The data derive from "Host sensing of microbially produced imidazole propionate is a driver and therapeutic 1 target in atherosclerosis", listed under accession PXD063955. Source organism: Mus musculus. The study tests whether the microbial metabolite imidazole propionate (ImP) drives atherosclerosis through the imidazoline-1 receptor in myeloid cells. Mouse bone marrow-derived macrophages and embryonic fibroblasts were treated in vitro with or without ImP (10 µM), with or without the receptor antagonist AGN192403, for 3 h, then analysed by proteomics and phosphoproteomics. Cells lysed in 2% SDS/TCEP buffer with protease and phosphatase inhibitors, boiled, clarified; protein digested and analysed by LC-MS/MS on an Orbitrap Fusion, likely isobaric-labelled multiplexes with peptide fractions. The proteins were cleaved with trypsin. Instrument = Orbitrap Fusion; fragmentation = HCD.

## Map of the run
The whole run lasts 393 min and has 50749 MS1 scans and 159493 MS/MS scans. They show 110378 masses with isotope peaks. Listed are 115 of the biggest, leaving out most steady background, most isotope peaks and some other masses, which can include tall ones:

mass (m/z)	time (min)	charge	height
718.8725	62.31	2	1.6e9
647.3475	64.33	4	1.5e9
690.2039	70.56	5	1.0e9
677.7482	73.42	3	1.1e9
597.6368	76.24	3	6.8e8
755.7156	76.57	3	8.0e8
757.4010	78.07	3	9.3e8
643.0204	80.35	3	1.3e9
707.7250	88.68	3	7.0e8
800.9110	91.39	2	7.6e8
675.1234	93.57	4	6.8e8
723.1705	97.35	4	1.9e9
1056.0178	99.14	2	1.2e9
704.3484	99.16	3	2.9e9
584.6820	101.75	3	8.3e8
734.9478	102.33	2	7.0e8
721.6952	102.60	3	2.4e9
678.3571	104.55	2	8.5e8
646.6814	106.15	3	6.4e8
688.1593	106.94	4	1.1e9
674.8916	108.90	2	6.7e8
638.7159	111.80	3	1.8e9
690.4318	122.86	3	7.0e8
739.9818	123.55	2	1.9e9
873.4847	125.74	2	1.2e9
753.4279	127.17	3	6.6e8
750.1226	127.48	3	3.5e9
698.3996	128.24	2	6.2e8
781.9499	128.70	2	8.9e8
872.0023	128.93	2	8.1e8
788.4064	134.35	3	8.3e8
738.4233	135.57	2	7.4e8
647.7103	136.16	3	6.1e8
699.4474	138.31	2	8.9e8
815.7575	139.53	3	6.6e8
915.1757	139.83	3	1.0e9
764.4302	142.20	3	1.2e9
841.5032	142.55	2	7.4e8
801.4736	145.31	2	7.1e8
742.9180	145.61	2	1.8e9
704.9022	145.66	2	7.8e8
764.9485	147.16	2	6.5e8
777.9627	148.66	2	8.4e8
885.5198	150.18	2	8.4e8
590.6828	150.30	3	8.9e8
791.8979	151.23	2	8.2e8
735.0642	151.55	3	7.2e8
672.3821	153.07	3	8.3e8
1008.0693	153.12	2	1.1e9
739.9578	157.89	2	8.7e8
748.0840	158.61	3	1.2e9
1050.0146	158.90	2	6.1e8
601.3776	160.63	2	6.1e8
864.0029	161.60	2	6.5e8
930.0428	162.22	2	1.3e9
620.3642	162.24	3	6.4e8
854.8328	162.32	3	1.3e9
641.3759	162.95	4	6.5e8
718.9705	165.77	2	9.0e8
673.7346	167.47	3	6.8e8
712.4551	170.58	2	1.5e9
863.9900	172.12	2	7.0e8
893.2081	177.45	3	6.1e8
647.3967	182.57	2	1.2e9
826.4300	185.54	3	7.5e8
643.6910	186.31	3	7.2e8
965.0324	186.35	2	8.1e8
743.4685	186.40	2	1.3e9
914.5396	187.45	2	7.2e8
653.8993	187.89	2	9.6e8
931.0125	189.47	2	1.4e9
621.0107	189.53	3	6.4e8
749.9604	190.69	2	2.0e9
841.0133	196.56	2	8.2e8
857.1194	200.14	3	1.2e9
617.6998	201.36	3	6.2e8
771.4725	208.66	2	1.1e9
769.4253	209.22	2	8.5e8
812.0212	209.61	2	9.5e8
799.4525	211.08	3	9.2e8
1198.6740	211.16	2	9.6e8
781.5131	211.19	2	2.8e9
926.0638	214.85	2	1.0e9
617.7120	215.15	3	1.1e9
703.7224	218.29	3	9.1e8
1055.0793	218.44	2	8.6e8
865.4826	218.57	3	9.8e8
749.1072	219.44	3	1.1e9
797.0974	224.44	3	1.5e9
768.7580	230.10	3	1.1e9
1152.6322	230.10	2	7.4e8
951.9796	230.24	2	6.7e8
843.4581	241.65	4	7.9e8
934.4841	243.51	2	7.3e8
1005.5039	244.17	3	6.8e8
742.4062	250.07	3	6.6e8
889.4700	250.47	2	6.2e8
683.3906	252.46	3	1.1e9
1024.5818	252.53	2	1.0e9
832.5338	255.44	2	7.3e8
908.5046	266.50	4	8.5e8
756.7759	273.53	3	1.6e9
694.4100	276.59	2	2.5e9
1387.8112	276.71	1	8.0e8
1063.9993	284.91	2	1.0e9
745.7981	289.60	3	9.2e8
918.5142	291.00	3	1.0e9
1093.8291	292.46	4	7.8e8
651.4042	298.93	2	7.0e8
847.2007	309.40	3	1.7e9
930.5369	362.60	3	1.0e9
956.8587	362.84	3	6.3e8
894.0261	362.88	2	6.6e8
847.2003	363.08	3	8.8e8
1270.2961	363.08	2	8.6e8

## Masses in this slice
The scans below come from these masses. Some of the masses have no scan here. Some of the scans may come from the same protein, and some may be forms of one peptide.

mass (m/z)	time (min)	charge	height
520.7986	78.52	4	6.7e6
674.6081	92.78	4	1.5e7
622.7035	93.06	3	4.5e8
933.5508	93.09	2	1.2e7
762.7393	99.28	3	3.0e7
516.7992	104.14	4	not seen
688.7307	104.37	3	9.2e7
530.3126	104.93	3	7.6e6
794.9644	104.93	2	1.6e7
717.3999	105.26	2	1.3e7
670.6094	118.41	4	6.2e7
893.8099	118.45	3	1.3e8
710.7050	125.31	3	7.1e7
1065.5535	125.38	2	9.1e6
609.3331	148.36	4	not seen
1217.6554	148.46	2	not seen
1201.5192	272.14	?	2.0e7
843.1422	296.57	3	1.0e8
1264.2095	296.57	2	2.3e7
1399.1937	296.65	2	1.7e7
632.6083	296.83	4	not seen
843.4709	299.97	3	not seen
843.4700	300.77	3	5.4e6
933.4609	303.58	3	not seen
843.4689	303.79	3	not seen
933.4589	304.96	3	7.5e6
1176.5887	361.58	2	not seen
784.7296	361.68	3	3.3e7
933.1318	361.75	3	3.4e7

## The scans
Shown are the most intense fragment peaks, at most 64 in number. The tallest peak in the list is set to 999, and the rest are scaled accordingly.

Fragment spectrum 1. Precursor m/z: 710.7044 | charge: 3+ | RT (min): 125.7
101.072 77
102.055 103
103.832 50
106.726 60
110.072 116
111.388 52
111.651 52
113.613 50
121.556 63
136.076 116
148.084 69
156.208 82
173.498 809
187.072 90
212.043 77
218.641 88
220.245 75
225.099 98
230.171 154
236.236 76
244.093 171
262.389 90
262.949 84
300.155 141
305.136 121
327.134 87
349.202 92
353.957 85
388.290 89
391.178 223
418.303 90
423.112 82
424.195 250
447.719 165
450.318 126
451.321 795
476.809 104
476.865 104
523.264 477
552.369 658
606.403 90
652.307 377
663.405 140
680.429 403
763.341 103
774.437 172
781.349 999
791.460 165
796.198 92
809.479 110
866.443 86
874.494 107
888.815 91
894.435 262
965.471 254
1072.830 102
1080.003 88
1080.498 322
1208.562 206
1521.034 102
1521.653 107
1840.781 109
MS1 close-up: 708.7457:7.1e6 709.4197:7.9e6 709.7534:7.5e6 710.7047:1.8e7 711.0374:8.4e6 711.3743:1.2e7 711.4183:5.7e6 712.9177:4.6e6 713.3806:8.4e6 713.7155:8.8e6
Peak annotations: 451.321 is y1 +K(+304.21), 552.369 is y2 +T, 680.429 is y3 +Q, 809.479 is y4 +E, 225.099 is b2 +HS, 424.195 is b4 +QA, 523.264 is b5 +V, 652.307 is b6 +E, 781.349 is b7 +E, 391.178 is b7^2, 894.435 is b8 +L, 447.719 is b8^2, 965.471 is b9 +A, 1080.498 is b10 +D, 1208.562 is b11 +Q, 663.405 is y3-17, 791.460 is y4-18, 763.341 is b7-18, 866.443 is a8, 187.072 is int. AD, 244.093 is int. DQ, 300.155 is int. AVE, 101.072 is immonium Q, 102.055 is immonium E, 110.072 is immonium H
Leading candidate: HSQAVEELADQLEQTK(+304.21)
Match probability: 0.99

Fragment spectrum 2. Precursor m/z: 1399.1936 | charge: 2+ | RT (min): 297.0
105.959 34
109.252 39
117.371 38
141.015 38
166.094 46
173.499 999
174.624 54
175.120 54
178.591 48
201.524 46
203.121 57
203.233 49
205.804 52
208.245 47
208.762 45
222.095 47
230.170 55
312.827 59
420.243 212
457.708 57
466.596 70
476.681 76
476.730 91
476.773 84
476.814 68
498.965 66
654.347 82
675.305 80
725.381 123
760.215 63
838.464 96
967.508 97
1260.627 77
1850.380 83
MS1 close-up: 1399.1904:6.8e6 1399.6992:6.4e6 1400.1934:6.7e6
Peak annotations: 175.120 is y1 +R, 675.305 is y5, 420.243 is b1 +(+304.21)-D, 654.347 is b3 +FS, 725.381 is b4 +A, 838.464 is b5 +L, 967.508 is b6 +E
Leading candidate: (+304.21)-DFSALESQLQDTQELLQEENR
Match probability: 0.90

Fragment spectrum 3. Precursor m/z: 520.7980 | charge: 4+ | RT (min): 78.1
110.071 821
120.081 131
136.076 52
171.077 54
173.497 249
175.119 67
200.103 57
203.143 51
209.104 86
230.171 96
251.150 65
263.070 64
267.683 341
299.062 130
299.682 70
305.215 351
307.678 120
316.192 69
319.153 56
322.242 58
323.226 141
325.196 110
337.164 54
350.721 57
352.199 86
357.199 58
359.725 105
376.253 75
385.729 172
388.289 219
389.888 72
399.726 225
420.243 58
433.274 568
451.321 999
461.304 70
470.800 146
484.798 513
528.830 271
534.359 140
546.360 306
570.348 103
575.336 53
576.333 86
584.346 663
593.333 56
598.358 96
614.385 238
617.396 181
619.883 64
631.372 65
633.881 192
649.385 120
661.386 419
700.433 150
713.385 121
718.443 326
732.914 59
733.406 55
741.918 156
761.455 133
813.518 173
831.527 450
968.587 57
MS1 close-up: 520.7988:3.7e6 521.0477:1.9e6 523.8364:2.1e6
Peak annotations: 451.321 is y1 +K(+304.21), 598.358 is y2 +M(+15.99), 299.682 is y2^2, 713.385 is y3 +D, 357.199 is y3^2, 433.274 is b1 +(+304.21)-Q, 546.360 is b2 +I, 617.396 is b3 +A, 718.443 is b4 +T, 831.527 is b5 +L, 968.587 is b6 +H, 484.798 is b6^2, 584.346 is b8^2 +AQ, 633.881 is b9^2 +V, 741.918 is b11^2 +TD, 534.359 is y2-64, 267.683 is y2-64^2, 649.385 is y3-64, 325.196 is y3-64^2, 700.433 is b4-18, 813.518 is b5-18, 575.336 is b8-18^2, 732.914 is b11-18^2, 733.406 is b11-17^2, 200.103 is int. AQ, 209.104 is int. HA, 251.150 is int. LH, 263.070 is int. DM(+15.99), 337.164 is int. HAQ, 352.199 is int. TLH, 110.071 is immonium H, 305.215 is intact tag
Leading candidate: (+304.21)-QIATLHAQVTDM(+15.99)K(+304.21)
Match probability: 0.99

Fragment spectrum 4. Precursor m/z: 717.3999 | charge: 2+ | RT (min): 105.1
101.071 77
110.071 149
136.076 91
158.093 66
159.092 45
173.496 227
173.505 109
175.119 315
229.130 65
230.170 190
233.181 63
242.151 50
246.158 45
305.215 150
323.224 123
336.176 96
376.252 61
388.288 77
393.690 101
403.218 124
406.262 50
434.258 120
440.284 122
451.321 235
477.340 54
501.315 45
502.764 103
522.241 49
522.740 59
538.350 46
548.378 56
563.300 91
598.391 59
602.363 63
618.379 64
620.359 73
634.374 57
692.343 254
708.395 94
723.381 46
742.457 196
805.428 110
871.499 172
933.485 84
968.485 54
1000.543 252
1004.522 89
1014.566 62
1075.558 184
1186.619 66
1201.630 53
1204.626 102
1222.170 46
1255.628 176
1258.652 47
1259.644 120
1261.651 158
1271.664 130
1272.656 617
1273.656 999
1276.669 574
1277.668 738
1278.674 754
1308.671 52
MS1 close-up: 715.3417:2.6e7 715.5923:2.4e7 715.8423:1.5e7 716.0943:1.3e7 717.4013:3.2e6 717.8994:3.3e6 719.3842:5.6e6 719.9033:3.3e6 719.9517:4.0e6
Peak annotations: 175.119 is y1 +R, 246.158 is y2 +A, 501.315 is y5 +AAL, 742.457 is y7 +LQ, 871.499 is y8 +E, 1000.543 is y9 +E, 434.258 is b1 +(+304.21)-E, 563.300 is b2 +E, 692.343 is b3 +E, 805.428 is b4 +L, 933.485 is b5 +Q, 1004.522 is b6 +A, 1075.558 is b7 +A, 158.093 is y1-17, 229.130 is y2-17, 406.262 is a1, 708.395 is precursor-18^2, 101.071 is immonium Q, 305.215 is intact tag
Leading candidate: (+304.21)-EEELQAALAR
Match probability: 0.99

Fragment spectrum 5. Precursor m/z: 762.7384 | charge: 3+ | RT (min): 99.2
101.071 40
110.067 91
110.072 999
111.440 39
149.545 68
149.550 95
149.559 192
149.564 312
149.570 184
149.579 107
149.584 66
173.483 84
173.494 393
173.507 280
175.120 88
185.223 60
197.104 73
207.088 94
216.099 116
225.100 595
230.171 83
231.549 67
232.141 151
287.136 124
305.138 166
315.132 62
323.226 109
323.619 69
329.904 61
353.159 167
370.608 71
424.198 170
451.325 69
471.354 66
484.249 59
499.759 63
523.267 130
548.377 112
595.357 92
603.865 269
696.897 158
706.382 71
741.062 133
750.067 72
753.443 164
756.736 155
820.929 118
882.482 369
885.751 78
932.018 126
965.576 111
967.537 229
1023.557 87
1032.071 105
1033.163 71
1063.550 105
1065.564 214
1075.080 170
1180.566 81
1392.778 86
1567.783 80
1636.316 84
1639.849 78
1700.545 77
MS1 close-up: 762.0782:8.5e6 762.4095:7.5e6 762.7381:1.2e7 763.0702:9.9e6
Relative to scan 1, the neutral mass is about 156.10 Da heavier. The peaks in common include that scan's b2, b4 and b5. Shifted by that mass: that scan's y4 to 965.576 (y5 here).
Peak annotations: 175.120 is y1 +R, 965.576 is y5, 603.865 is y7^2 +QL, 1392.778 is y9 +AD, 696.897 is y9^2, 753.443 is y10^2 +L, 882.482 is y12^2 +EE, 932.018 is y13^2 +V, 967.537 is y14^2 +A, 1075.080 is y16^2 +SQ, 225.100 is b2 +HS, 353.159 is b3 +Q, 424.198 is b4 +A, 523.267 is b5 +V, 207.088 is b2-18, 197.104 is a2, 756.736 is precursor-18^3, 216.099 is int. SQ, 287.136 is int. SQA, 315.132 is int. ADQ, 101.071 is immonium Q, 110.072 is immonium H
Leading candidate: HSQAVEELADQLEQTK(+304.21)R
Match probability: 0.99

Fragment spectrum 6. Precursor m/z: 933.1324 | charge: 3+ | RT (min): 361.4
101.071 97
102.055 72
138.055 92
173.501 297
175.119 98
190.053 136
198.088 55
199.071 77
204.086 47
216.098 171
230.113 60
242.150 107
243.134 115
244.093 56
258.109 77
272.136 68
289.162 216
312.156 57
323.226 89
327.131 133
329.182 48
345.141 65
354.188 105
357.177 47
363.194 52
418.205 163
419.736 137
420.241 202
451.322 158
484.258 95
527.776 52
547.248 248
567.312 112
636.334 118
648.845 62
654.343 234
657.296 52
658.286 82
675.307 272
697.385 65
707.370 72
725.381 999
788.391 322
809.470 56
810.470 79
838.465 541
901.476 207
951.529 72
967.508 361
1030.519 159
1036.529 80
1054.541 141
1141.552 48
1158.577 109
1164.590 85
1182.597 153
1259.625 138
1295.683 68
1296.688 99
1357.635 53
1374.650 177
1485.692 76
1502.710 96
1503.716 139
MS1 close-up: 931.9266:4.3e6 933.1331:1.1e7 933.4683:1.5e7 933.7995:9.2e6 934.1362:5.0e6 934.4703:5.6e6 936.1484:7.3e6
The same neutral mass as scan 2, in a different charge state, but 64 min later. Recurring here: that scan's b1, b3, b4, b5, b6, y1 and y5.
Peak annotations: 175.119 is y1 +R, 289.162 is y2 +N, 418.205 is y3 +E, 547.248 is y4 +E, 675.307 is y5 +Q, 788.391 is y6 +L, 901.476 is y7 +L, 1030.519 is y8 +E, 1158.577 is y9 +Q, 1259.625 is y10 +T, 1374.650 is y11 +D, 1502.710 is y12 +Q, 420.241 is b1 +(+304.21)-D, 567.312 is b2 +F, 654.343 is b3 +S, 725.381 is b4 +A, 838.465 is b5 +L, 967.508 is b6 +E, 1054.541 is b7 +S, 1182.597 is b8 +Q, 1295.683 is b9 +L, 272.136 is y2-17, 657.296 is y5-18, 658.286 is y5-17, 1141.552 is y9-17, 1357.635 is y11-17, 1485.692 is y12-17, 636.334 is b3-18, 707.370 is b4-18, 1036.529 is b7-18, 1164.590 is b8-18, 697.385 is a4, 810.470 is a5, 198.088 is int. SQ-18, 216.098 is int. SQ, 230.113 is int. TQ, 242.150 is int. QL, 243.134 is int. LE, 244.093 is int. QD, 258.109 is int. QE, 327.131 is int. ESQ-18, 329.182 is int. SQL, 345.141 is int. ESQ, 357.177 is int. LQD, 101.071 is immonium Q, 102.055 is immonium E, 1296.688 is b9 iso1, 1503.716 is y12 iso1
Leading candidate: (+304.21)-DFSALESQLQDTQELLQEENR
Match probability: 0.99

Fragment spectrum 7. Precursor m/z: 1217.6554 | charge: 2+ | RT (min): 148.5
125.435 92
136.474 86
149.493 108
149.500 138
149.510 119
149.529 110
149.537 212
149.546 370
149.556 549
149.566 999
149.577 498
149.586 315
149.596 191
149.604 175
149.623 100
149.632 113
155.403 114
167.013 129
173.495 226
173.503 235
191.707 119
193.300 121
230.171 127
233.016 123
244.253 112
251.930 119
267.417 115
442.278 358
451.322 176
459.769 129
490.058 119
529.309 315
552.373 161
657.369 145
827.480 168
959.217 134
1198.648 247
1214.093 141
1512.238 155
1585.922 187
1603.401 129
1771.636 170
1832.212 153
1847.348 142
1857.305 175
Relative to scan 1, this peptide measures about 304.20 Da heavier. The peaks in common include scan 1's y1 and y2. Shifted by that mass: scan 1's b2 to 529.309, b5 to 827.480, b8 to 1198.648.
Peak annotations: 451.322 is y1 +K(+304.21), 552.373 is y2 +T, 442.278 is b1 +(+304.21)-H, 529.309 is b2 +S, 657.369 is b3 +Q, 827.480 is b5 +AV, 1198.648 is b8 +EEL
Leading candidate: (+304.21)-HSQAVEELADQLEQTK(+304.21)
Match probability: 0.90

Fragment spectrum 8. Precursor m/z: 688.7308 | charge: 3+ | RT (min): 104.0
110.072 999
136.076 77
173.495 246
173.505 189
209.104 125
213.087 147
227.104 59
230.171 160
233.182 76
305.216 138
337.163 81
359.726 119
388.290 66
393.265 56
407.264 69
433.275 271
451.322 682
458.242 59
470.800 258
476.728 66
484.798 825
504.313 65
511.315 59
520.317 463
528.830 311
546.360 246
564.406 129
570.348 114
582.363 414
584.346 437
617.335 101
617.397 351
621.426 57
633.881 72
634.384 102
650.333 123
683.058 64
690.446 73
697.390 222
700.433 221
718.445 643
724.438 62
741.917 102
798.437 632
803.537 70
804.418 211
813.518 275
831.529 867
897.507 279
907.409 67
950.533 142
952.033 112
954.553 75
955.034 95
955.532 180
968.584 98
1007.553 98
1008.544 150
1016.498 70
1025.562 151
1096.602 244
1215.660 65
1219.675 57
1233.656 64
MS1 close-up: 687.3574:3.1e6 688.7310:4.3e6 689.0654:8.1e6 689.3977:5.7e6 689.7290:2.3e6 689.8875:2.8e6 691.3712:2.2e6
Relative to scan 3, this peptide measures about 15.99 Da lighter. Shared peaks include scan 3's b4, b5, b6, b6^2, b8^2, b9^2, b11^2 and y1. Moved by the same mass: scan 3's y2 to 582.363, y3 to 697.390.
Peak annotations: 451.322 is y1 +K(+304.21), 582.363 is y2 +M, 697.390 is y3 +D, 798.437 is y4 +T, 897.507 is y5 +V, 1025.562 is y6 +Q, 1096.602 is y7 +A, 1233.656 is y8 +H, 617.335 is y8^2, 433.275 is b1 +(+304.21)-Q, 546.360 is b2 +I, 617.397 is b3 +A, 718.445 is b4 +T, 831.529 is b5 +L, 968.584 is b6 +H, 484.798 is b6^2, 520.317 is b7^2 +A, 584.346 is b8^2 +Q, 633.881 is b9^2 +V, 741.917 is b11^2 +TD, 1007.553 is y6-18, 1008.544 is y6-17, 1215.660 is y8-18, 700.433 is b4-18, 813.518 is b5-18, 511.315 is b7-18^2, 690.446 is a4, 803.537 is a5, 683.058 is precursor-17^3, 209.104 is int. HA, 337.163 is int. HAQ, 110.072 is immonium H, 305.216 is intact tag, 634.384 is b9^2 iso1
Leading candidate: (+304.21)-QIATLHAQVTDMK(+304.21)
Match probability: 0.99

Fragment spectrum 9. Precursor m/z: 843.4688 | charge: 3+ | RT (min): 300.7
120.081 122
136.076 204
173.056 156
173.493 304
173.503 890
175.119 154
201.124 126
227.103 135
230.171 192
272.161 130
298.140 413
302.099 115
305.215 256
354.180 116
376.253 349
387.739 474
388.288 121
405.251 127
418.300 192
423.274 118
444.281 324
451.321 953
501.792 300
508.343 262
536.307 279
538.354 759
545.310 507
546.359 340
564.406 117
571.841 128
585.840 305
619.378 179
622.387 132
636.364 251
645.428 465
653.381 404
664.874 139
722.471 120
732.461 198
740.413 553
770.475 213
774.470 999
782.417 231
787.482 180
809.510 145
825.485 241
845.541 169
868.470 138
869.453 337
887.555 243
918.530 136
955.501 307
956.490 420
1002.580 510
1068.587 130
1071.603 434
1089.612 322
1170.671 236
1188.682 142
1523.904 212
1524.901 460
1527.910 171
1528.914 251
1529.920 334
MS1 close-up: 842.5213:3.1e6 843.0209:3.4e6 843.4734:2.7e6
Peak annotations: 451.321 is y1 +K(+304.21), 538.354 is y2 +S, 653.381 is y3 +D, 740.413 is y4 +S, 868.470 is y5 +Q, 955.501 is y6 +S, 1068.587 is y7 +L, 418.300 is b1 +(+304.21)-L, 546.359 is b2 +Q, 645.428 is b3 +V, 774.470 is b4 +E, 887.555 is b5 +L, 1002.580 is b6 +D, 1089.612 is b7 +S, 1188.682 is b8 +V, 1071.603 is b7-18, 1170.671 is b8-18, 201.124 is int. VT, 272.161 is int. TGL, 305.215 is intact tag
Leading candidate: (+304.21)-LQVELDSVTGLLSQSDSK(+304.21) isolated at M+1
Match probability: 0.40
Close rivals: (+304.21)-LQVELDSVTGLLSQ(+0.98)SDSK(+304.21) (0.35)
A deamidated peptide is hard to tell from a heavier isotope of the unmodified one.

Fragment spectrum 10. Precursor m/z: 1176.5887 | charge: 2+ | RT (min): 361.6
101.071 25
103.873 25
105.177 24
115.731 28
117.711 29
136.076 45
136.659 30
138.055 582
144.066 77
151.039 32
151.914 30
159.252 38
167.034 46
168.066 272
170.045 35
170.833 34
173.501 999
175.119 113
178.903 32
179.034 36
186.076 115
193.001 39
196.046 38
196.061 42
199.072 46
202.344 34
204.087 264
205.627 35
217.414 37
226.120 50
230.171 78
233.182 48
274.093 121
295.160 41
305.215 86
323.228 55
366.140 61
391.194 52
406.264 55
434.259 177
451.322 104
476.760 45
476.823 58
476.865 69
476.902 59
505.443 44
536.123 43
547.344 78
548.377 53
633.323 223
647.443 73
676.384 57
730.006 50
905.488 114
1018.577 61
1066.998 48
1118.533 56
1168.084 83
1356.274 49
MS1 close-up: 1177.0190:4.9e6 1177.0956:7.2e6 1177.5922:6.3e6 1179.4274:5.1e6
Peak annotations: 175.119 is y1 +R, 391.194 is y3 +SE, 633.323 is y5 +LE, 1118.533 is y9, 434.259 is b1 +(+304.21)-E, 547.344 is b2 +L, 676.384 is b3 +E, 905.488 is b5 +TQ, 1018.577 is b6 +I, 406.264 is a1, 1168.084 is precursor-17^2, 101.071 is immonium Q, 305.215 is intact tag
Leading candidate: (+304.21)-ELETQISELQEDLESER
Match probability: 0.99

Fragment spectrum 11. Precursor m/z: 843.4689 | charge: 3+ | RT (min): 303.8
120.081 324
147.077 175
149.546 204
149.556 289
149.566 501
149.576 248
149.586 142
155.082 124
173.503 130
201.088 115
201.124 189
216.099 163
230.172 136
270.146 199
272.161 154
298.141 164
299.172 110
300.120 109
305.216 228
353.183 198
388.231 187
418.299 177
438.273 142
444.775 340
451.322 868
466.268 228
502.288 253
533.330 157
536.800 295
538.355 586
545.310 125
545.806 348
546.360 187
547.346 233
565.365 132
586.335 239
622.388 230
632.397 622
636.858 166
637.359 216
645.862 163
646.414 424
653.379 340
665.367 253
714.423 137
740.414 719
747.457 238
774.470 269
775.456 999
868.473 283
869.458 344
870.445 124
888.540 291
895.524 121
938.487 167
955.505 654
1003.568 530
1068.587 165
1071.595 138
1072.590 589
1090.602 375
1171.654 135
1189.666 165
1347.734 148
Peak annotations: 451.322 is y1 +K(+304.21), 538.355 is y2 +S, 653.379 is y3 +D, 740.414 is y4 +S, 868.473 is y5 +Q, 955.505 is y6 +S, 1068.587 is y7 +L, 418.299 is b1 +(+304.21)-L, 547.346 is b2 +Q(+0.98), 646.414 is b3 +V, 775.456 is b4 +E, 888.540 is b5 +L, 1003.568 is b6 +D, 1090.602 is b7 +S, 1189.666 is b8 +V, 1347.734 is b10 +TG, 938.487 is y6-17, 1072.590 is b7-18, 1171.654 is b8-18, 747.457 is a4, 201.124 is int. VT, 216.099 is int. SQ, 272.161 is int. TGL, 305.216 is intact tag
Leading candidate: (+304.21)-LQ(+0.98)VELDSVTGLLSQSDSK(+304.21)
Match probability: 0.95

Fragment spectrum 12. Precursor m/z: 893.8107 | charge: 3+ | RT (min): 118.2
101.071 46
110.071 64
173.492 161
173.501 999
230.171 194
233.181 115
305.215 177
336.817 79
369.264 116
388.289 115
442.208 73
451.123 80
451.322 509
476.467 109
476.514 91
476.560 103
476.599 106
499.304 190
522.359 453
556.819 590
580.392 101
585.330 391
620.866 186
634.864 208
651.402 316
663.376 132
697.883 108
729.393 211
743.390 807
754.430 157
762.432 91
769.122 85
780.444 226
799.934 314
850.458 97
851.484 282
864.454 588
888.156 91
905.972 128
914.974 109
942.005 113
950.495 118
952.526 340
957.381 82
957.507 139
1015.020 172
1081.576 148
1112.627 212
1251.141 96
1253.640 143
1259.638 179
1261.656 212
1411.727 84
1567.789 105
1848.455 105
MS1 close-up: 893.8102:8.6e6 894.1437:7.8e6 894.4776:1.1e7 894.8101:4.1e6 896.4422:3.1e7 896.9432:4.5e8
Peak annotations: 451.322 is y1 +K(+304.21), 522.359 is y2 +A, 651.402 is y3 +E, 780.444 is y4 +E, 851.484 is y5 +A, 952.526 is y6 +T, 1081.576 is y7 +E, 1567.789 is y12, 369.264 is b1^2 +(+304.21)-K(+304.21), 499.304 is b3^2 +ME, 1112.627 is b4 +D, 556.819 is b4^2, 585.330 is b5^2 +G, 634.864 is b6^2 +V, 663.376 is b7^2 +G, 743.390 is b8^2 +C(+57.02), 799.934 is b9^2 +L, 864.454 is b10^2 +E, 914.974 is b11^2 +T, 950.495 is b12^2 +A, 1015.020 is b13^2 +E, 762.432 is y4-18, 905.972 is b11-18^2, 305.215 is intact tag
Leading candidate: (+304.21)-K(+304.21)MEDGVGC(+57.02)LETAEEAK(+304.21)
Match probability: 0.99

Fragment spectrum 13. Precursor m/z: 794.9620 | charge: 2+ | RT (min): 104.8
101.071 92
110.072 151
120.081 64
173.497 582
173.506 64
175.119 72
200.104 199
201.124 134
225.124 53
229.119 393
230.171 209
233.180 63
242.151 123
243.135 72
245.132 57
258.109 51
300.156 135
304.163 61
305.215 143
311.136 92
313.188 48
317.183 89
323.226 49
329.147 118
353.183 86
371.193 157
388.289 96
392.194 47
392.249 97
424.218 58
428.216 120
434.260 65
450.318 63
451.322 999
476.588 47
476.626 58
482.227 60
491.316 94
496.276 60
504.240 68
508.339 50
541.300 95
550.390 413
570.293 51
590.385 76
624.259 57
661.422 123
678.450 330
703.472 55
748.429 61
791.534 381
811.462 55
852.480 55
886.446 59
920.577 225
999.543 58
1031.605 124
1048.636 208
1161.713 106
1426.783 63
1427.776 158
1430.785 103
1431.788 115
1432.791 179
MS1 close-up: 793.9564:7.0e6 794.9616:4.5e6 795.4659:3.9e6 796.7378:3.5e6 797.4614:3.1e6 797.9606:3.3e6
Peak annotations: 451.322 is y1 +K(+304.21), 550.390 is y2 +V, 678.450 is y3 +Q, 791.534 is y4 +L, 920.577 is y5 +E, 1048.636 is y6 +Q, 1161.713 is y7 +L, 229.119 is b2 +VE, 300.156 is b3 +A, 428.216 is b4 +Q, 541.300 is b5 +L, 661.422 is y3-17, 1031.605 is y6-17, 201.124 is a2, 200.104 is int. AQ, 225.124 is int. EL-18, 242.151 is int. QL, 243.135 is int. EL, 258.109 is int. QE, 311.136 is int. EAQ-18, 313.188 is int. AQL, 329.147 is int. EAQ, 353.183 is int. LQE-18, 371.193 is int. LQE, 101.071 is immonium Q, 305.215 is intact tag
Leading candidate: VEAQLQELQVK(+304.21)
Match probability: 0.99

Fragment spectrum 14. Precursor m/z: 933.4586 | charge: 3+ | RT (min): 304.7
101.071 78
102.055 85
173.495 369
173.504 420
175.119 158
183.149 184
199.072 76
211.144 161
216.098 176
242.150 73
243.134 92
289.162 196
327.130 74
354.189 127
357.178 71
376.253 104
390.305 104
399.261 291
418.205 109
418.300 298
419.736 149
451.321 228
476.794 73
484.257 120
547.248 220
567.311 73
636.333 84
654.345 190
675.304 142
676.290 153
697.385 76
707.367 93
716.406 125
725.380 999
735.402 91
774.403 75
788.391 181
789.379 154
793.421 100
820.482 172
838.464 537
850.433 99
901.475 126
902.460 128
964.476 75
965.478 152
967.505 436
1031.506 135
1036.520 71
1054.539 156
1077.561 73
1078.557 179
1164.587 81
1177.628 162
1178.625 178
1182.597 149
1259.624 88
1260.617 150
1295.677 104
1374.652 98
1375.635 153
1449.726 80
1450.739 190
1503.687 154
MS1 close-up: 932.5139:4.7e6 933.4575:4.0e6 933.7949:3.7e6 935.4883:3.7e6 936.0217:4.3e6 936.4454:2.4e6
Relative to scan 6, the neutral mass is about 0.98 Da heavier. Recurring here: that scan's b6, b7, b8, b9, y1, y2, y3 and y4. Moved by the same mass: scan 6's y5 to 676.290, y6 to 789.379, y7 to 902.460, y8 to 1031.506, y10 to 1260.617.
Peak annotations: 175.119 is y1 +R, 289.162 is y2 +N, 418.205 is y3 +E, 547.248 is y4 +E, 676.290 is y5 +Q(+0.98), 789.379 is y6 +L, 902.460 is y7 +L, 1031.506 is y8 +E, 1260.617 is y10 +TQ, 1375.635 is y11 +D, 1503.687 is y12 +Q, 567.311 is b2 +(+304.21)-DF, 654.345 is b3 +S, 725.380 is b4 +A, 838.464 is b5 +L, 967.505 is b6 +E, 1054.539 is b7 +S, 1182.597 is b8 +Q, 1295.677 is b9 +L, 636.333 is b3-18, 707.367 is b4-18, 1036.520 is b7-18, 1164.587 is b8-18, 697.385 is a4, 216.098 is int. SQ, 242.150 is int. QL, 243.134 is int. LE, 357.178 is int. LQD, 101.071 is immonium Q, 102.055 is immonium E
Leading candidate: (+304.21)-DFSALESQLQDTQELLQ(+0.98)EENR
Match probability: 0.85
Close rivals: (+304.21)-DFSALESQLQ(+0.98)DTQELLQEENR (0.05)
The peaks do not settle the modification site.

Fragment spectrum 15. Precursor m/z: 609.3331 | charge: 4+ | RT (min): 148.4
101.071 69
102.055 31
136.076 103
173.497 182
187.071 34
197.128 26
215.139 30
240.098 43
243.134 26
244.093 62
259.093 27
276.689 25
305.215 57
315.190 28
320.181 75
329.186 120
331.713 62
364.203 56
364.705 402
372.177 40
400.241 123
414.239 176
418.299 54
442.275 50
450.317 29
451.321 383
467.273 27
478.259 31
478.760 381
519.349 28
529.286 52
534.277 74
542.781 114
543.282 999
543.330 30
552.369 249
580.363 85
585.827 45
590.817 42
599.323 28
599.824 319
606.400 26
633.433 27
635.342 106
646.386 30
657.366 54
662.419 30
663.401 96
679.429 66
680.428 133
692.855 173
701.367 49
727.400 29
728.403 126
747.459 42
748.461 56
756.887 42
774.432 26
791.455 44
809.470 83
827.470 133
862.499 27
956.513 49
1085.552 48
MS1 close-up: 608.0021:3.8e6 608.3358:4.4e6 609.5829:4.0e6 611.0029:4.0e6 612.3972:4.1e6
Same neutral mass as scan 7, at another charge and at about the same time. Recurring here: that scan's b1, b3, b5, y1 and y2.
Peak annotations: 451.321 is y1 +K(+304.21), 552.369 is y2 +T, 276.689 is y2^2, 680.428 is y3 +Q, 809.470 is y4 +E, 442.275 is b1 +(+304.21)-H, 657.366 is b3 +SQ, 329.186 is b3^2, 728.403 is b4 +A, 364.705 is b4^2, 827.470 is b5 +V, 414.239 is b5^2, 956.513 is b6 +E, 478.760 is b6^2, 1085.552 is b7 +E, 543.282 is b7^2, 599.824 is b8^2 +L, 635.342 is b9^2 +A, 692.855 is b10^2 +D, 756.887 is b11^2 +Q, 662.419 is y3-18, 663.401 is y3-17, 331.713 is y3-18^2, 791.455 is y4-18, 320.181 is b3-18^2, 534.277 is b7-18^2, 590.817 is b8-18^2, 187.071 is int. AD, 215.139 is int. EL-28, 243.134 is int. EL, 244.093 is int. DQ, 259.093 is int. EE, 372.177 is int. EEL, 101.071 is immonium Q, 102.055 is immonium E, 305.215 is intact tag
Leading candidate: (+304.21)-HSQAVEELADQLEQTK(+304.21)
Match probability: 0.99

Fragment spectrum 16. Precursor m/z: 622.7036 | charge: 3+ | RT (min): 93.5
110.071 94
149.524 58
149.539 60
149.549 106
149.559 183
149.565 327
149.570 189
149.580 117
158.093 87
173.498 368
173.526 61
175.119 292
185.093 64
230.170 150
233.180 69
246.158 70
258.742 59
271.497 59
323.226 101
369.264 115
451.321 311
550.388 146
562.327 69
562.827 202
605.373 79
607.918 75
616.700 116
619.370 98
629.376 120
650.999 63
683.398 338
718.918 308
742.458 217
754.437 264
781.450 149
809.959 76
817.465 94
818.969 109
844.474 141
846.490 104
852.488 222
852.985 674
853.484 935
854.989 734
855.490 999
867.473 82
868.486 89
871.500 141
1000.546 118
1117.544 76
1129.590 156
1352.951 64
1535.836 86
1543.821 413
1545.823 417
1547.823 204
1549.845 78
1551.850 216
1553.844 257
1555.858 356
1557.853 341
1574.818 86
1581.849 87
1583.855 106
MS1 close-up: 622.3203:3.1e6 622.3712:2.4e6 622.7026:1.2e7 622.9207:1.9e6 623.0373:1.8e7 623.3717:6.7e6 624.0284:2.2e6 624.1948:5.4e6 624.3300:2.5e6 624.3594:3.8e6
Against scan 4, the neutral mass is about 432.30 Da heavier. The peaks in common include scan 4's y1, y2, y7, y8 and y9.
Peak annotations: 175.119 is y1 +R, 246.158 is y2 +A, 629.376 is y6, 742.458 is y7 +L, 871.500 is y8 +E, 1000.546 is y9 +E, 1129.590 is y10 +E, 369.264 is b1^2 +(+304.21)-K(+304.21), 562.827 is b4^2 +EEE, 619.370 is b5^2 +L, 683.398 is b6^2 +Q, 718.918 is b7^2 +A, 754.437 is b8^2 +A, 846.490 is b10^2 +LA, 158.093 is y1-17, 853.484 is y8-18, 616.700 is precursor-18^3
Leading candidate: (+304.21)-K(+304.21)EEELQAALAR
Match probability: 0.99

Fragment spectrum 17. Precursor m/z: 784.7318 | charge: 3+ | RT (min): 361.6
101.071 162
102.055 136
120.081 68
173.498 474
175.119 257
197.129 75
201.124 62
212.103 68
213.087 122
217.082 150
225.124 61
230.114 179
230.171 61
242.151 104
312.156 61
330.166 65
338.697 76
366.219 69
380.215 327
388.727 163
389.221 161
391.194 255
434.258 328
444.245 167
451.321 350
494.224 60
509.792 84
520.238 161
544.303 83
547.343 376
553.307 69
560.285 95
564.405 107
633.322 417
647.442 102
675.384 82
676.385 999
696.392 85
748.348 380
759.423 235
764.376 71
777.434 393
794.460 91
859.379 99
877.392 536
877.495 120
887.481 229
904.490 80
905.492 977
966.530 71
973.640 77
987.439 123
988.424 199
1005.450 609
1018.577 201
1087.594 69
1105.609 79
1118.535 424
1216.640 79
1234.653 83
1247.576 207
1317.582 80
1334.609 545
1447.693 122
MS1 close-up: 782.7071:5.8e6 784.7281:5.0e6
Same neutral mass as scan 10, at another charge and at about the same time. The peaks in common include that scan's b2, b3, b5, b6, y1, y3, y5 and y9.
Peak annotations: 175.119 is y1 +R, 391.194 is y3 +SE, 520.238 is y4 +E, 633.322 is y5 +L, 748.348 is y6 +D, 877.392 is y7 +E, 1005.450 is y8 +Q, 1118.535 is y9 +L, 1247.576 is y10 +E, 1334.609 is y11 +S, 1447.693 is y12 +I, 434.258 is b1 +(+304.21)-E, 547.343 is b2 +L, 676.385 is b3 +E, 777.434 is b4 +T, 905.492 is b5 +Q, 1018.577 is b6 +I, 1105.609 is b7 +S, 1234.653 is b8 +E, 859.379 is y7-18, 987.439 is y8-18, 988.424 is y8-17, 494.224 is y8-18^2, 1317.582 is y11-17, 759.423 is b4-18, 887.481 is b5-18, 1087.594 is b7-18, 1216.640 is b8-18, 877.495 is a5, 201.124 is int. IS, 212.103 is int. TQ-18, 217.082 is int. SE, 230.114 is int. TQ, 242.151 is int. QI, 312.156 is int. ISE-18, 330.166 is int. ISE, 101.071 is immonium Q, 102.055 is immonium E
Leading candidate: (+304.21)-ELETQISELQEDLESER
Match probability: 0.99

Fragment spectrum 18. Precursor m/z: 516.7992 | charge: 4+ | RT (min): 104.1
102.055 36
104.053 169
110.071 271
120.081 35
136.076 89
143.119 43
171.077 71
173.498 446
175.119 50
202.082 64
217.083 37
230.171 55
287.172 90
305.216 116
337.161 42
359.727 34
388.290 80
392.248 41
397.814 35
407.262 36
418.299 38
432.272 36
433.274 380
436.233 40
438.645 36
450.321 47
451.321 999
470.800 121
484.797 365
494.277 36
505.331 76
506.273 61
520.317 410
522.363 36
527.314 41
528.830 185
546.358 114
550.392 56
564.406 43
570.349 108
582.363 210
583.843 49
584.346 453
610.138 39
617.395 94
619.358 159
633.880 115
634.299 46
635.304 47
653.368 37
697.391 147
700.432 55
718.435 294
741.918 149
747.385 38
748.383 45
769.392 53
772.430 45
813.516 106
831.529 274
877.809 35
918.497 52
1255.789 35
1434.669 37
The same neutral mass as scan 8, in a different charge state and at about the same time. Recurring here: that scan's b6^2, b7^2, b8^2, b9^2, b11^2, y1, y2 and y3.
Peak annotations: 451.321 is y1 +K(+304.21), 582.363 is y2 +M, 697.391 is y3 +D, 433.274 is b1 +(+304.21)-Q, 546.358 is b2 +I, 617.395 is b3 +A, 831.529 is b5 +TL, 484.797 is b6^2 +H, 520.317 is b7^2 +A, 584.346 is b8^2 +Q, 633.880 is b9^2 +V, 741.918 is b11^2 +TD, 700.432 is b4-18, 813.516 is b5-18, 217.083 is int. TD, 337.161 is int. HAQ, 436.233 is int. HAQV, 104.053 is immonium M, 110.071 is immonium H, 305.216 is intact tag
Leading candidate: (+304.21)-QIATLHAQVTDMK(+304.21)
Match probability: 0.99

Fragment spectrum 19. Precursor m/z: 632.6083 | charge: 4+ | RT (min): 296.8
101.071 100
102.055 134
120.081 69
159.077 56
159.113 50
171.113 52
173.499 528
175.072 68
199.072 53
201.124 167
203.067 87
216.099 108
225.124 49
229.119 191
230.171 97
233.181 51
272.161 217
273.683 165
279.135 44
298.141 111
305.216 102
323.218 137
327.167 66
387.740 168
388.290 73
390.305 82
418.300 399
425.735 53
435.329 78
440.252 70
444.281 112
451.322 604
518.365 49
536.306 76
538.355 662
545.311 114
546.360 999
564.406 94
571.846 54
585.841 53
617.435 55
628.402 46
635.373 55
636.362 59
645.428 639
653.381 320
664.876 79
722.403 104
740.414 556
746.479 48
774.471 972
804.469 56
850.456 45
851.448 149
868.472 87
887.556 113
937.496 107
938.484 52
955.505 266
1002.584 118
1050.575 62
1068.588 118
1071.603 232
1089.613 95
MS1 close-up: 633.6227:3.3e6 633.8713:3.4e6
Relative to scan 11, this peptide measures about 0.98 Da lighter. The peaks in common include that scan's b1, y1, y2, y3, y4, y5, y6 and y7. Shifted by that mass: that scan's b2 to 546.360, b3 to 645.428, b4 to 774.471, b5 to 887.556, b6 to 1002.584.
Peak annotations: 451.322 is y1 +K(+304.21), 538.355 is y2 +S, 653.381 is y3 +D, 740.414 is y4 +S, 868.472 is y5 +Q, 955.505 is y6 +S, 1068.588 is y7 +L, 418.300 is b1 +(+304.21)-L, 546.360 is b2 +Q, 645.428 is b3 +V, 774.471 is b4 +E, 887.556 is b5 +L, 1002.584 is b6 +D, 1089.613 is b7 +S, 635.373 is y3-18, 722.403 is y4-18, 850.456 is y5-18, 851.448 is y5-17, 425.735 is y5-18^2, 937.496 is y6-18, 938.484 is y6-17, 1050.575 is y7-18, 628.402 is b3-17, 1071.603 is b7-18, 390.305 is a1, 518.365 is a2, 617.435 is a3, 746.479 is a4, 159.077 is int. TG, 171.113 is int. GL, 175.072 is int. DS-28, 201.124 is int. VT, 203.067 is int. DS, 216.099 is int. SQ, 229.119 is int. VE, 272.161 is int. TGL, 101.071 is immonium Q, 102.055 is immonium E, 305.216 is intact tag
Leading candidate: (+304.21)-LQVELDSVTGLLSQSDSK(+304.21)
Match probability: 0.99

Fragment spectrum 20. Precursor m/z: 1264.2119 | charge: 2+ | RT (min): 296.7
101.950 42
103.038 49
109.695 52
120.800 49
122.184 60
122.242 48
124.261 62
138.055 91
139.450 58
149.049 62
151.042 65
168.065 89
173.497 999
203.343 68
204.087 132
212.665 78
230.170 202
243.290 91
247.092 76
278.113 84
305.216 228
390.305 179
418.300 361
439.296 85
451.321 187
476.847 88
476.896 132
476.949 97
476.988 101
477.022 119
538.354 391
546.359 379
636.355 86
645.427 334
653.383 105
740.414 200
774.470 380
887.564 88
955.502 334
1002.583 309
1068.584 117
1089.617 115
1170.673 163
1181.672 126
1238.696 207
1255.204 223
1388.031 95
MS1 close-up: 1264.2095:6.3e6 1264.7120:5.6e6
The same neutral mass as scan 19, at another charge and at about the same time. The peaks in common include that scan's b6, b7, y1, y2, y3, y4, y6 and y7.
Peak annotations: 451.321 is y1 +K(+304.21), 538.354 is y2 +S, 653.383 is y3 +D, 740.414 is y4 +S, 955.502 is y6 +SQ, 1068.584 is y7 +L, 1181.672 is y8 +L, 1238.696 is y9 +G, 418.300 is b1 +(+304.21)-L, 546.359 is b2 +Q, 645.427 is b3 +V, 774.470 is b4 +E, 1002.583 is b6 +LD, 1089.617 is b7 +S, 636.355 is y3-17, 1170.673 is b8-18, 390.305 is a1, 1255.204 is precursor-18^2, 305.216 is intact tag
Leading candidate: (+304.21)-LQVELDSVTGLLSQSDSK(+304.21)
Match probability: 0.99

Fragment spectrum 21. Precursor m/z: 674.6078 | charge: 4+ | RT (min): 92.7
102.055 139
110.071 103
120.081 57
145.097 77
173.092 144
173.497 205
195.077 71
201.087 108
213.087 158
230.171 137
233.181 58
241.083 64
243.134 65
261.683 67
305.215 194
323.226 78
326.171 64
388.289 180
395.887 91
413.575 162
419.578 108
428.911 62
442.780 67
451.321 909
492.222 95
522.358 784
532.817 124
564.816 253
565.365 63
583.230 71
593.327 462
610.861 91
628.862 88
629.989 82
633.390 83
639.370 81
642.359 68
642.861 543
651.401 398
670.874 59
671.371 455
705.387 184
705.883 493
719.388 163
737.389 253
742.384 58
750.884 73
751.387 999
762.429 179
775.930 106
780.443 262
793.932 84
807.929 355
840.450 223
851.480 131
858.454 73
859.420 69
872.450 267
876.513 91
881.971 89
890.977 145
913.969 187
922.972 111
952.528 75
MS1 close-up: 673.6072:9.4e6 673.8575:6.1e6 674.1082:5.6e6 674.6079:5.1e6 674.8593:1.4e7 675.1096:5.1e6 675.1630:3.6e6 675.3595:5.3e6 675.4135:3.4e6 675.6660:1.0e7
Relative to scan 12, this peptide measures about 15.99 Da heavier. Shared peaks include that scan's y1, y2, y3, y4, y5 and y6. Shifted by that mass, divided by the ion's charge: scan 12's b4^2 to 564.816, b5^2 to 593.327, b6^2 to 642.861, b7^2 to 671.371, b8^2 to 751.387.
Peak annotations: 451.321 is y1 +K(+304.21), 522.358 is y2 +A, 261.683 is y2^2, 651.401 is y3 +E, 780.443 is y4 +E, 851.480 is y5 +A, 952.528 is y6 +T, 442.780 is b2^2 +(+304.21)-K(+304.21)M(+15.99), 564.816 is b4^2 +ED, 593.327 is b5^2 +G, 642.861 is b6^2 +V, 671.371 is b7^2 +G, 751.387 is b8^2 +C(+57.02), 807.929 is b9^2 +L, 872.450 is b10^2 +E, 922.972 is b11^2 +T, 633.390 is y3-18, 762.429 is y4-18, 742.384 is b8-18^2, 913.969 is b11-18^2, 145.097 is int. TA-28, 173.092 is int. TA, 201.087 is int. AE, 243.134 is int. LE, 102.055 is immonium E, 305.215 is intact tag
Leading candidate: (+304.21)-K(+304.21)M(+15.99)EDGVGC(+57.02)LETAEEAK(+304.21)
Match probability: 0.99

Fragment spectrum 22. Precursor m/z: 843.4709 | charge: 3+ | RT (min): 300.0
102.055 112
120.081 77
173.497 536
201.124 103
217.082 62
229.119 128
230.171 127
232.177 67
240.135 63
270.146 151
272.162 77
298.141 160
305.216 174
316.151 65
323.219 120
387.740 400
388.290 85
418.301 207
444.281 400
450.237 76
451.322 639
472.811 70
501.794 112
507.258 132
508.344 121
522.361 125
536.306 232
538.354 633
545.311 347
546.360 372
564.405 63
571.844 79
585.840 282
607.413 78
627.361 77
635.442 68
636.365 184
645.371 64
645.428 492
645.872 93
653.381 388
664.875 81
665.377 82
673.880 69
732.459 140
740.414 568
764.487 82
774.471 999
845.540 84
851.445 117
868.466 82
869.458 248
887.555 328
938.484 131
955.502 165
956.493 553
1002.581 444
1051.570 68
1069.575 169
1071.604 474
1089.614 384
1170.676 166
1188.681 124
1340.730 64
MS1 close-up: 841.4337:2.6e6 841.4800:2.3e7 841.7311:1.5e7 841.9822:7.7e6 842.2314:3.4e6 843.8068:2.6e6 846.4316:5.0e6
Same precursor as scan 11, but 4 min earlier. A modification may sit on another residue here, which would move the fragments between the two sites. Shared peaks include scan 11's b1, y1, y2, y3 and y4.
Peak annotations: 451.322 is y1 +K(+304.21), 538.354 is y2 +S, 653.381 is y3 +D, 740.414 is y4 +S, 869.458 is y5 +Q(+0.98), 956.493 is y6 +S, 1069.575 is y7 +L, 1340.730 is y10 +TGL, 418.301 is b1 +(+304.21)-L, 546.360 is b2 +Q, 645.428 is b3 +V, 774.471 is b4 +E, 887.555 is b5 +L, 1002.581 is b6 +D, 1089.614 is b7 +S, 1188.681 is b8 +V, 851.445 is y5-18, 938.484 is y6-18, 1051.570 is y7-18, 1071.604 is b7-18, 1170.676 is b8-18, 201.124 is int. VT, 217.082 is int. SQ(+0.98), 229.119 is int. VE, 272.162 is int. TGL, 298.141 is int. LDS-18, 316.151 is int. LDS, 102.055 is immonium E, 305.216 is intact tag
Leading candidate: (+304.21)-LQVELDSVTGLLSQ(+0.98)SDSK(+304.21)
Match probability: 0.99

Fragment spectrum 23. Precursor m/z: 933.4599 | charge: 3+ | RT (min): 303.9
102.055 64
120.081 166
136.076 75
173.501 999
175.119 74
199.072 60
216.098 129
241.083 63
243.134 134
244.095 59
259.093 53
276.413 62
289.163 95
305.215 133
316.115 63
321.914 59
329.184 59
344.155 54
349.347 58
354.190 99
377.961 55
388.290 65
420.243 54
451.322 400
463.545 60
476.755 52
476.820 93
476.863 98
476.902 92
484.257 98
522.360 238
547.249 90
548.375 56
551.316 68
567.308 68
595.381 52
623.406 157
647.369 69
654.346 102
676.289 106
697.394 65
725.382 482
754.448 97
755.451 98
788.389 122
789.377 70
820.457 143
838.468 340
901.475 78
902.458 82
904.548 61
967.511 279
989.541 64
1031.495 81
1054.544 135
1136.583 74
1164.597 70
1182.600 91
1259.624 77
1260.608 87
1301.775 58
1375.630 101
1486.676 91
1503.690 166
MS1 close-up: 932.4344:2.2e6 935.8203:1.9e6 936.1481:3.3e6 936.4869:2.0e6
The same precursor as scan 14. The peaks in common include scan 14's y4, y5, y6, y7, y8, y10, y11 and y12.
Peak annotations: 175.119 is y1 +R, 289.163 is y2 +N, 547.249 is y4 +EE, 676.289 is y5 +Q(+0.98), 789.377 is y6 +L, 902.458 is y7 +L, 1031.495 is y8 +E, 1260.608 is y10 +TQ, 1375.630 is y11 +D, 1503.690 is y12 +Q, 420.243 is b1 +(+304.21)-D, 567.308 is b2 +F, 654.346 is b3 +S, 725.382 is b4 +A, 838.468 is b5 +L, 967.511 is b6 +E, 1054.544 is b7 +S, 1182.600 is b8 +Q, 1486.676 is y12-17, 820.457 is b5-18, 1164.597 is b8-18, 329.184 is int. SQL, 102.055 is immonium E, 120.081 is immonium F, 305.215 is intact tag
Leading candidate: (+304.21)-DFSALESQLQDTQELLQ(+0.98)EENR
Match probability: 0.95

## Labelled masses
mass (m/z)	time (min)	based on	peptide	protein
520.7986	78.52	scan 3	(+304.21)-QIATLHAQVTDM(+15.99)K(+304.21)	Myh9
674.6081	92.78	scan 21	(+304.21)-K(+304.21)M(+15.99)EDGVGC(+57.02)LETAEEAK(+304.21)	Myh9
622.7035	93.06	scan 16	(+304.21)-K(+304.21)EEELQAALAR	Myh9 (or a close relative)
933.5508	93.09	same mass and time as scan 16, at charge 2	(+304.21)-K(+304.21)EEELQAALAR	Myh9 (or a close relative)
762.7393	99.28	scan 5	HSQAVEELADQLEQTK(+304.21)R	Myh9
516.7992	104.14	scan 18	(+304.21)-QIATLHAQVTDMK(+304.21)	Myh9
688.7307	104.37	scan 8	(+304.21)-QIATLHAQVTDMK(+304.21)	Myh9
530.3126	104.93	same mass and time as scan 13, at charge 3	VEAQLQELQVK(+304.21)	Myh9
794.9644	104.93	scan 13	VEAQLQELQVK(+304.21)	Myh9
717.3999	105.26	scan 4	(+304.21)-EEELQAALAR	Myh9 (or a close relative)
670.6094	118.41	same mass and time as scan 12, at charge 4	(+304.21)-K(+304.21)MEDGVGC(+57.02)LETAEEAK(+304.21)	Myh9
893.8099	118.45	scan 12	(+304.21)-K(+304.21)MEDGVGC(+57.02)LETAEEAK(+304.21)	Myh9
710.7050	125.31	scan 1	HSQAVEELADQLEQTK(+304.21)	Myh9
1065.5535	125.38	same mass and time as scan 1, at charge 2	HSQAVEELADQLEQTK(+304.21)	Myh9
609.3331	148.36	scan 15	(+304.21)-HSQAVEELADQLEQTK(+304.21)	Myh9
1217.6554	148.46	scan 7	(+304.21)-HSQAVEELADQLEQTK(+304.21)	Myh9
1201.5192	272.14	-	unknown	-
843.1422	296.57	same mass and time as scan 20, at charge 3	(+304.21)-LQVELDSVTGLLSQSDSK(+304.21)	Myh9
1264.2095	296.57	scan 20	(+304.21)-LQVELDSVTGLLSQSDSK(+304.21)	Myh9
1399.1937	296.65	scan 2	(+304.21)-DFSALESQLQDTQELLQEENR	Myh9
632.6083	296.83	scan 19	(+304.21)-LQVELDSVTGLLSQSDSK(+304.21)	Myh9
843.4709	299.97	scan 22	(+304.21)-LQVELDSVTGLLSQ(+0.98)SDSK(+304.21)	Myh9
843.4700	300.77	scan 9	(+304.21)-LQVELDSVTGLLSQSDSK(+304.21) isolated at M+1 (only a guess)	Myh9, if the peptide is right
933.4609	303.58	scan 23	(+304.21)-DFSALESQLQDTQELLQ(+0.98)EENR	Myh9
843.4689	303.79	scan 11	(+304.21)-LQ(+0.98)VELDSVTGLLSQSDSK(+304.21)	Myh9
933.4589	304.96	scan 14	(+304.21)-DFSALESQLQDTQELLQ(+0.98)EENR (site uncertain)	Myh9
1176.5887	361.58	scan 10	(+304.21)-ELETQISELQEDLESER	Myh9
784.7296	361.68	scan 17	(+304.21)-ELETQISELQEDLESER	Myh9
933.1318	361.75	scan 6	(+304.21)-DFSALESQLQDTQELLQEENR	Myh9

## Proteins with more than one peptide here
- Scans 1, 2, 3, 4, 5, 6, 7, 8, 10, 11, 12, 13, 14, 15, 16, 17, 18, 19, 20, 21, 22 and 23: 10 peptides of Myosin-9 (Myh9, Q8VDD5). These scans cover residues 1081-1091, 1108-1124, 1194-1210, 1250-1260, 1278-1295, 1302-1322, 1358-1370 and 1372-1387 of its 1960 residues. 2 of the peptides could also come from a close relative. Scan 9 may belong here too.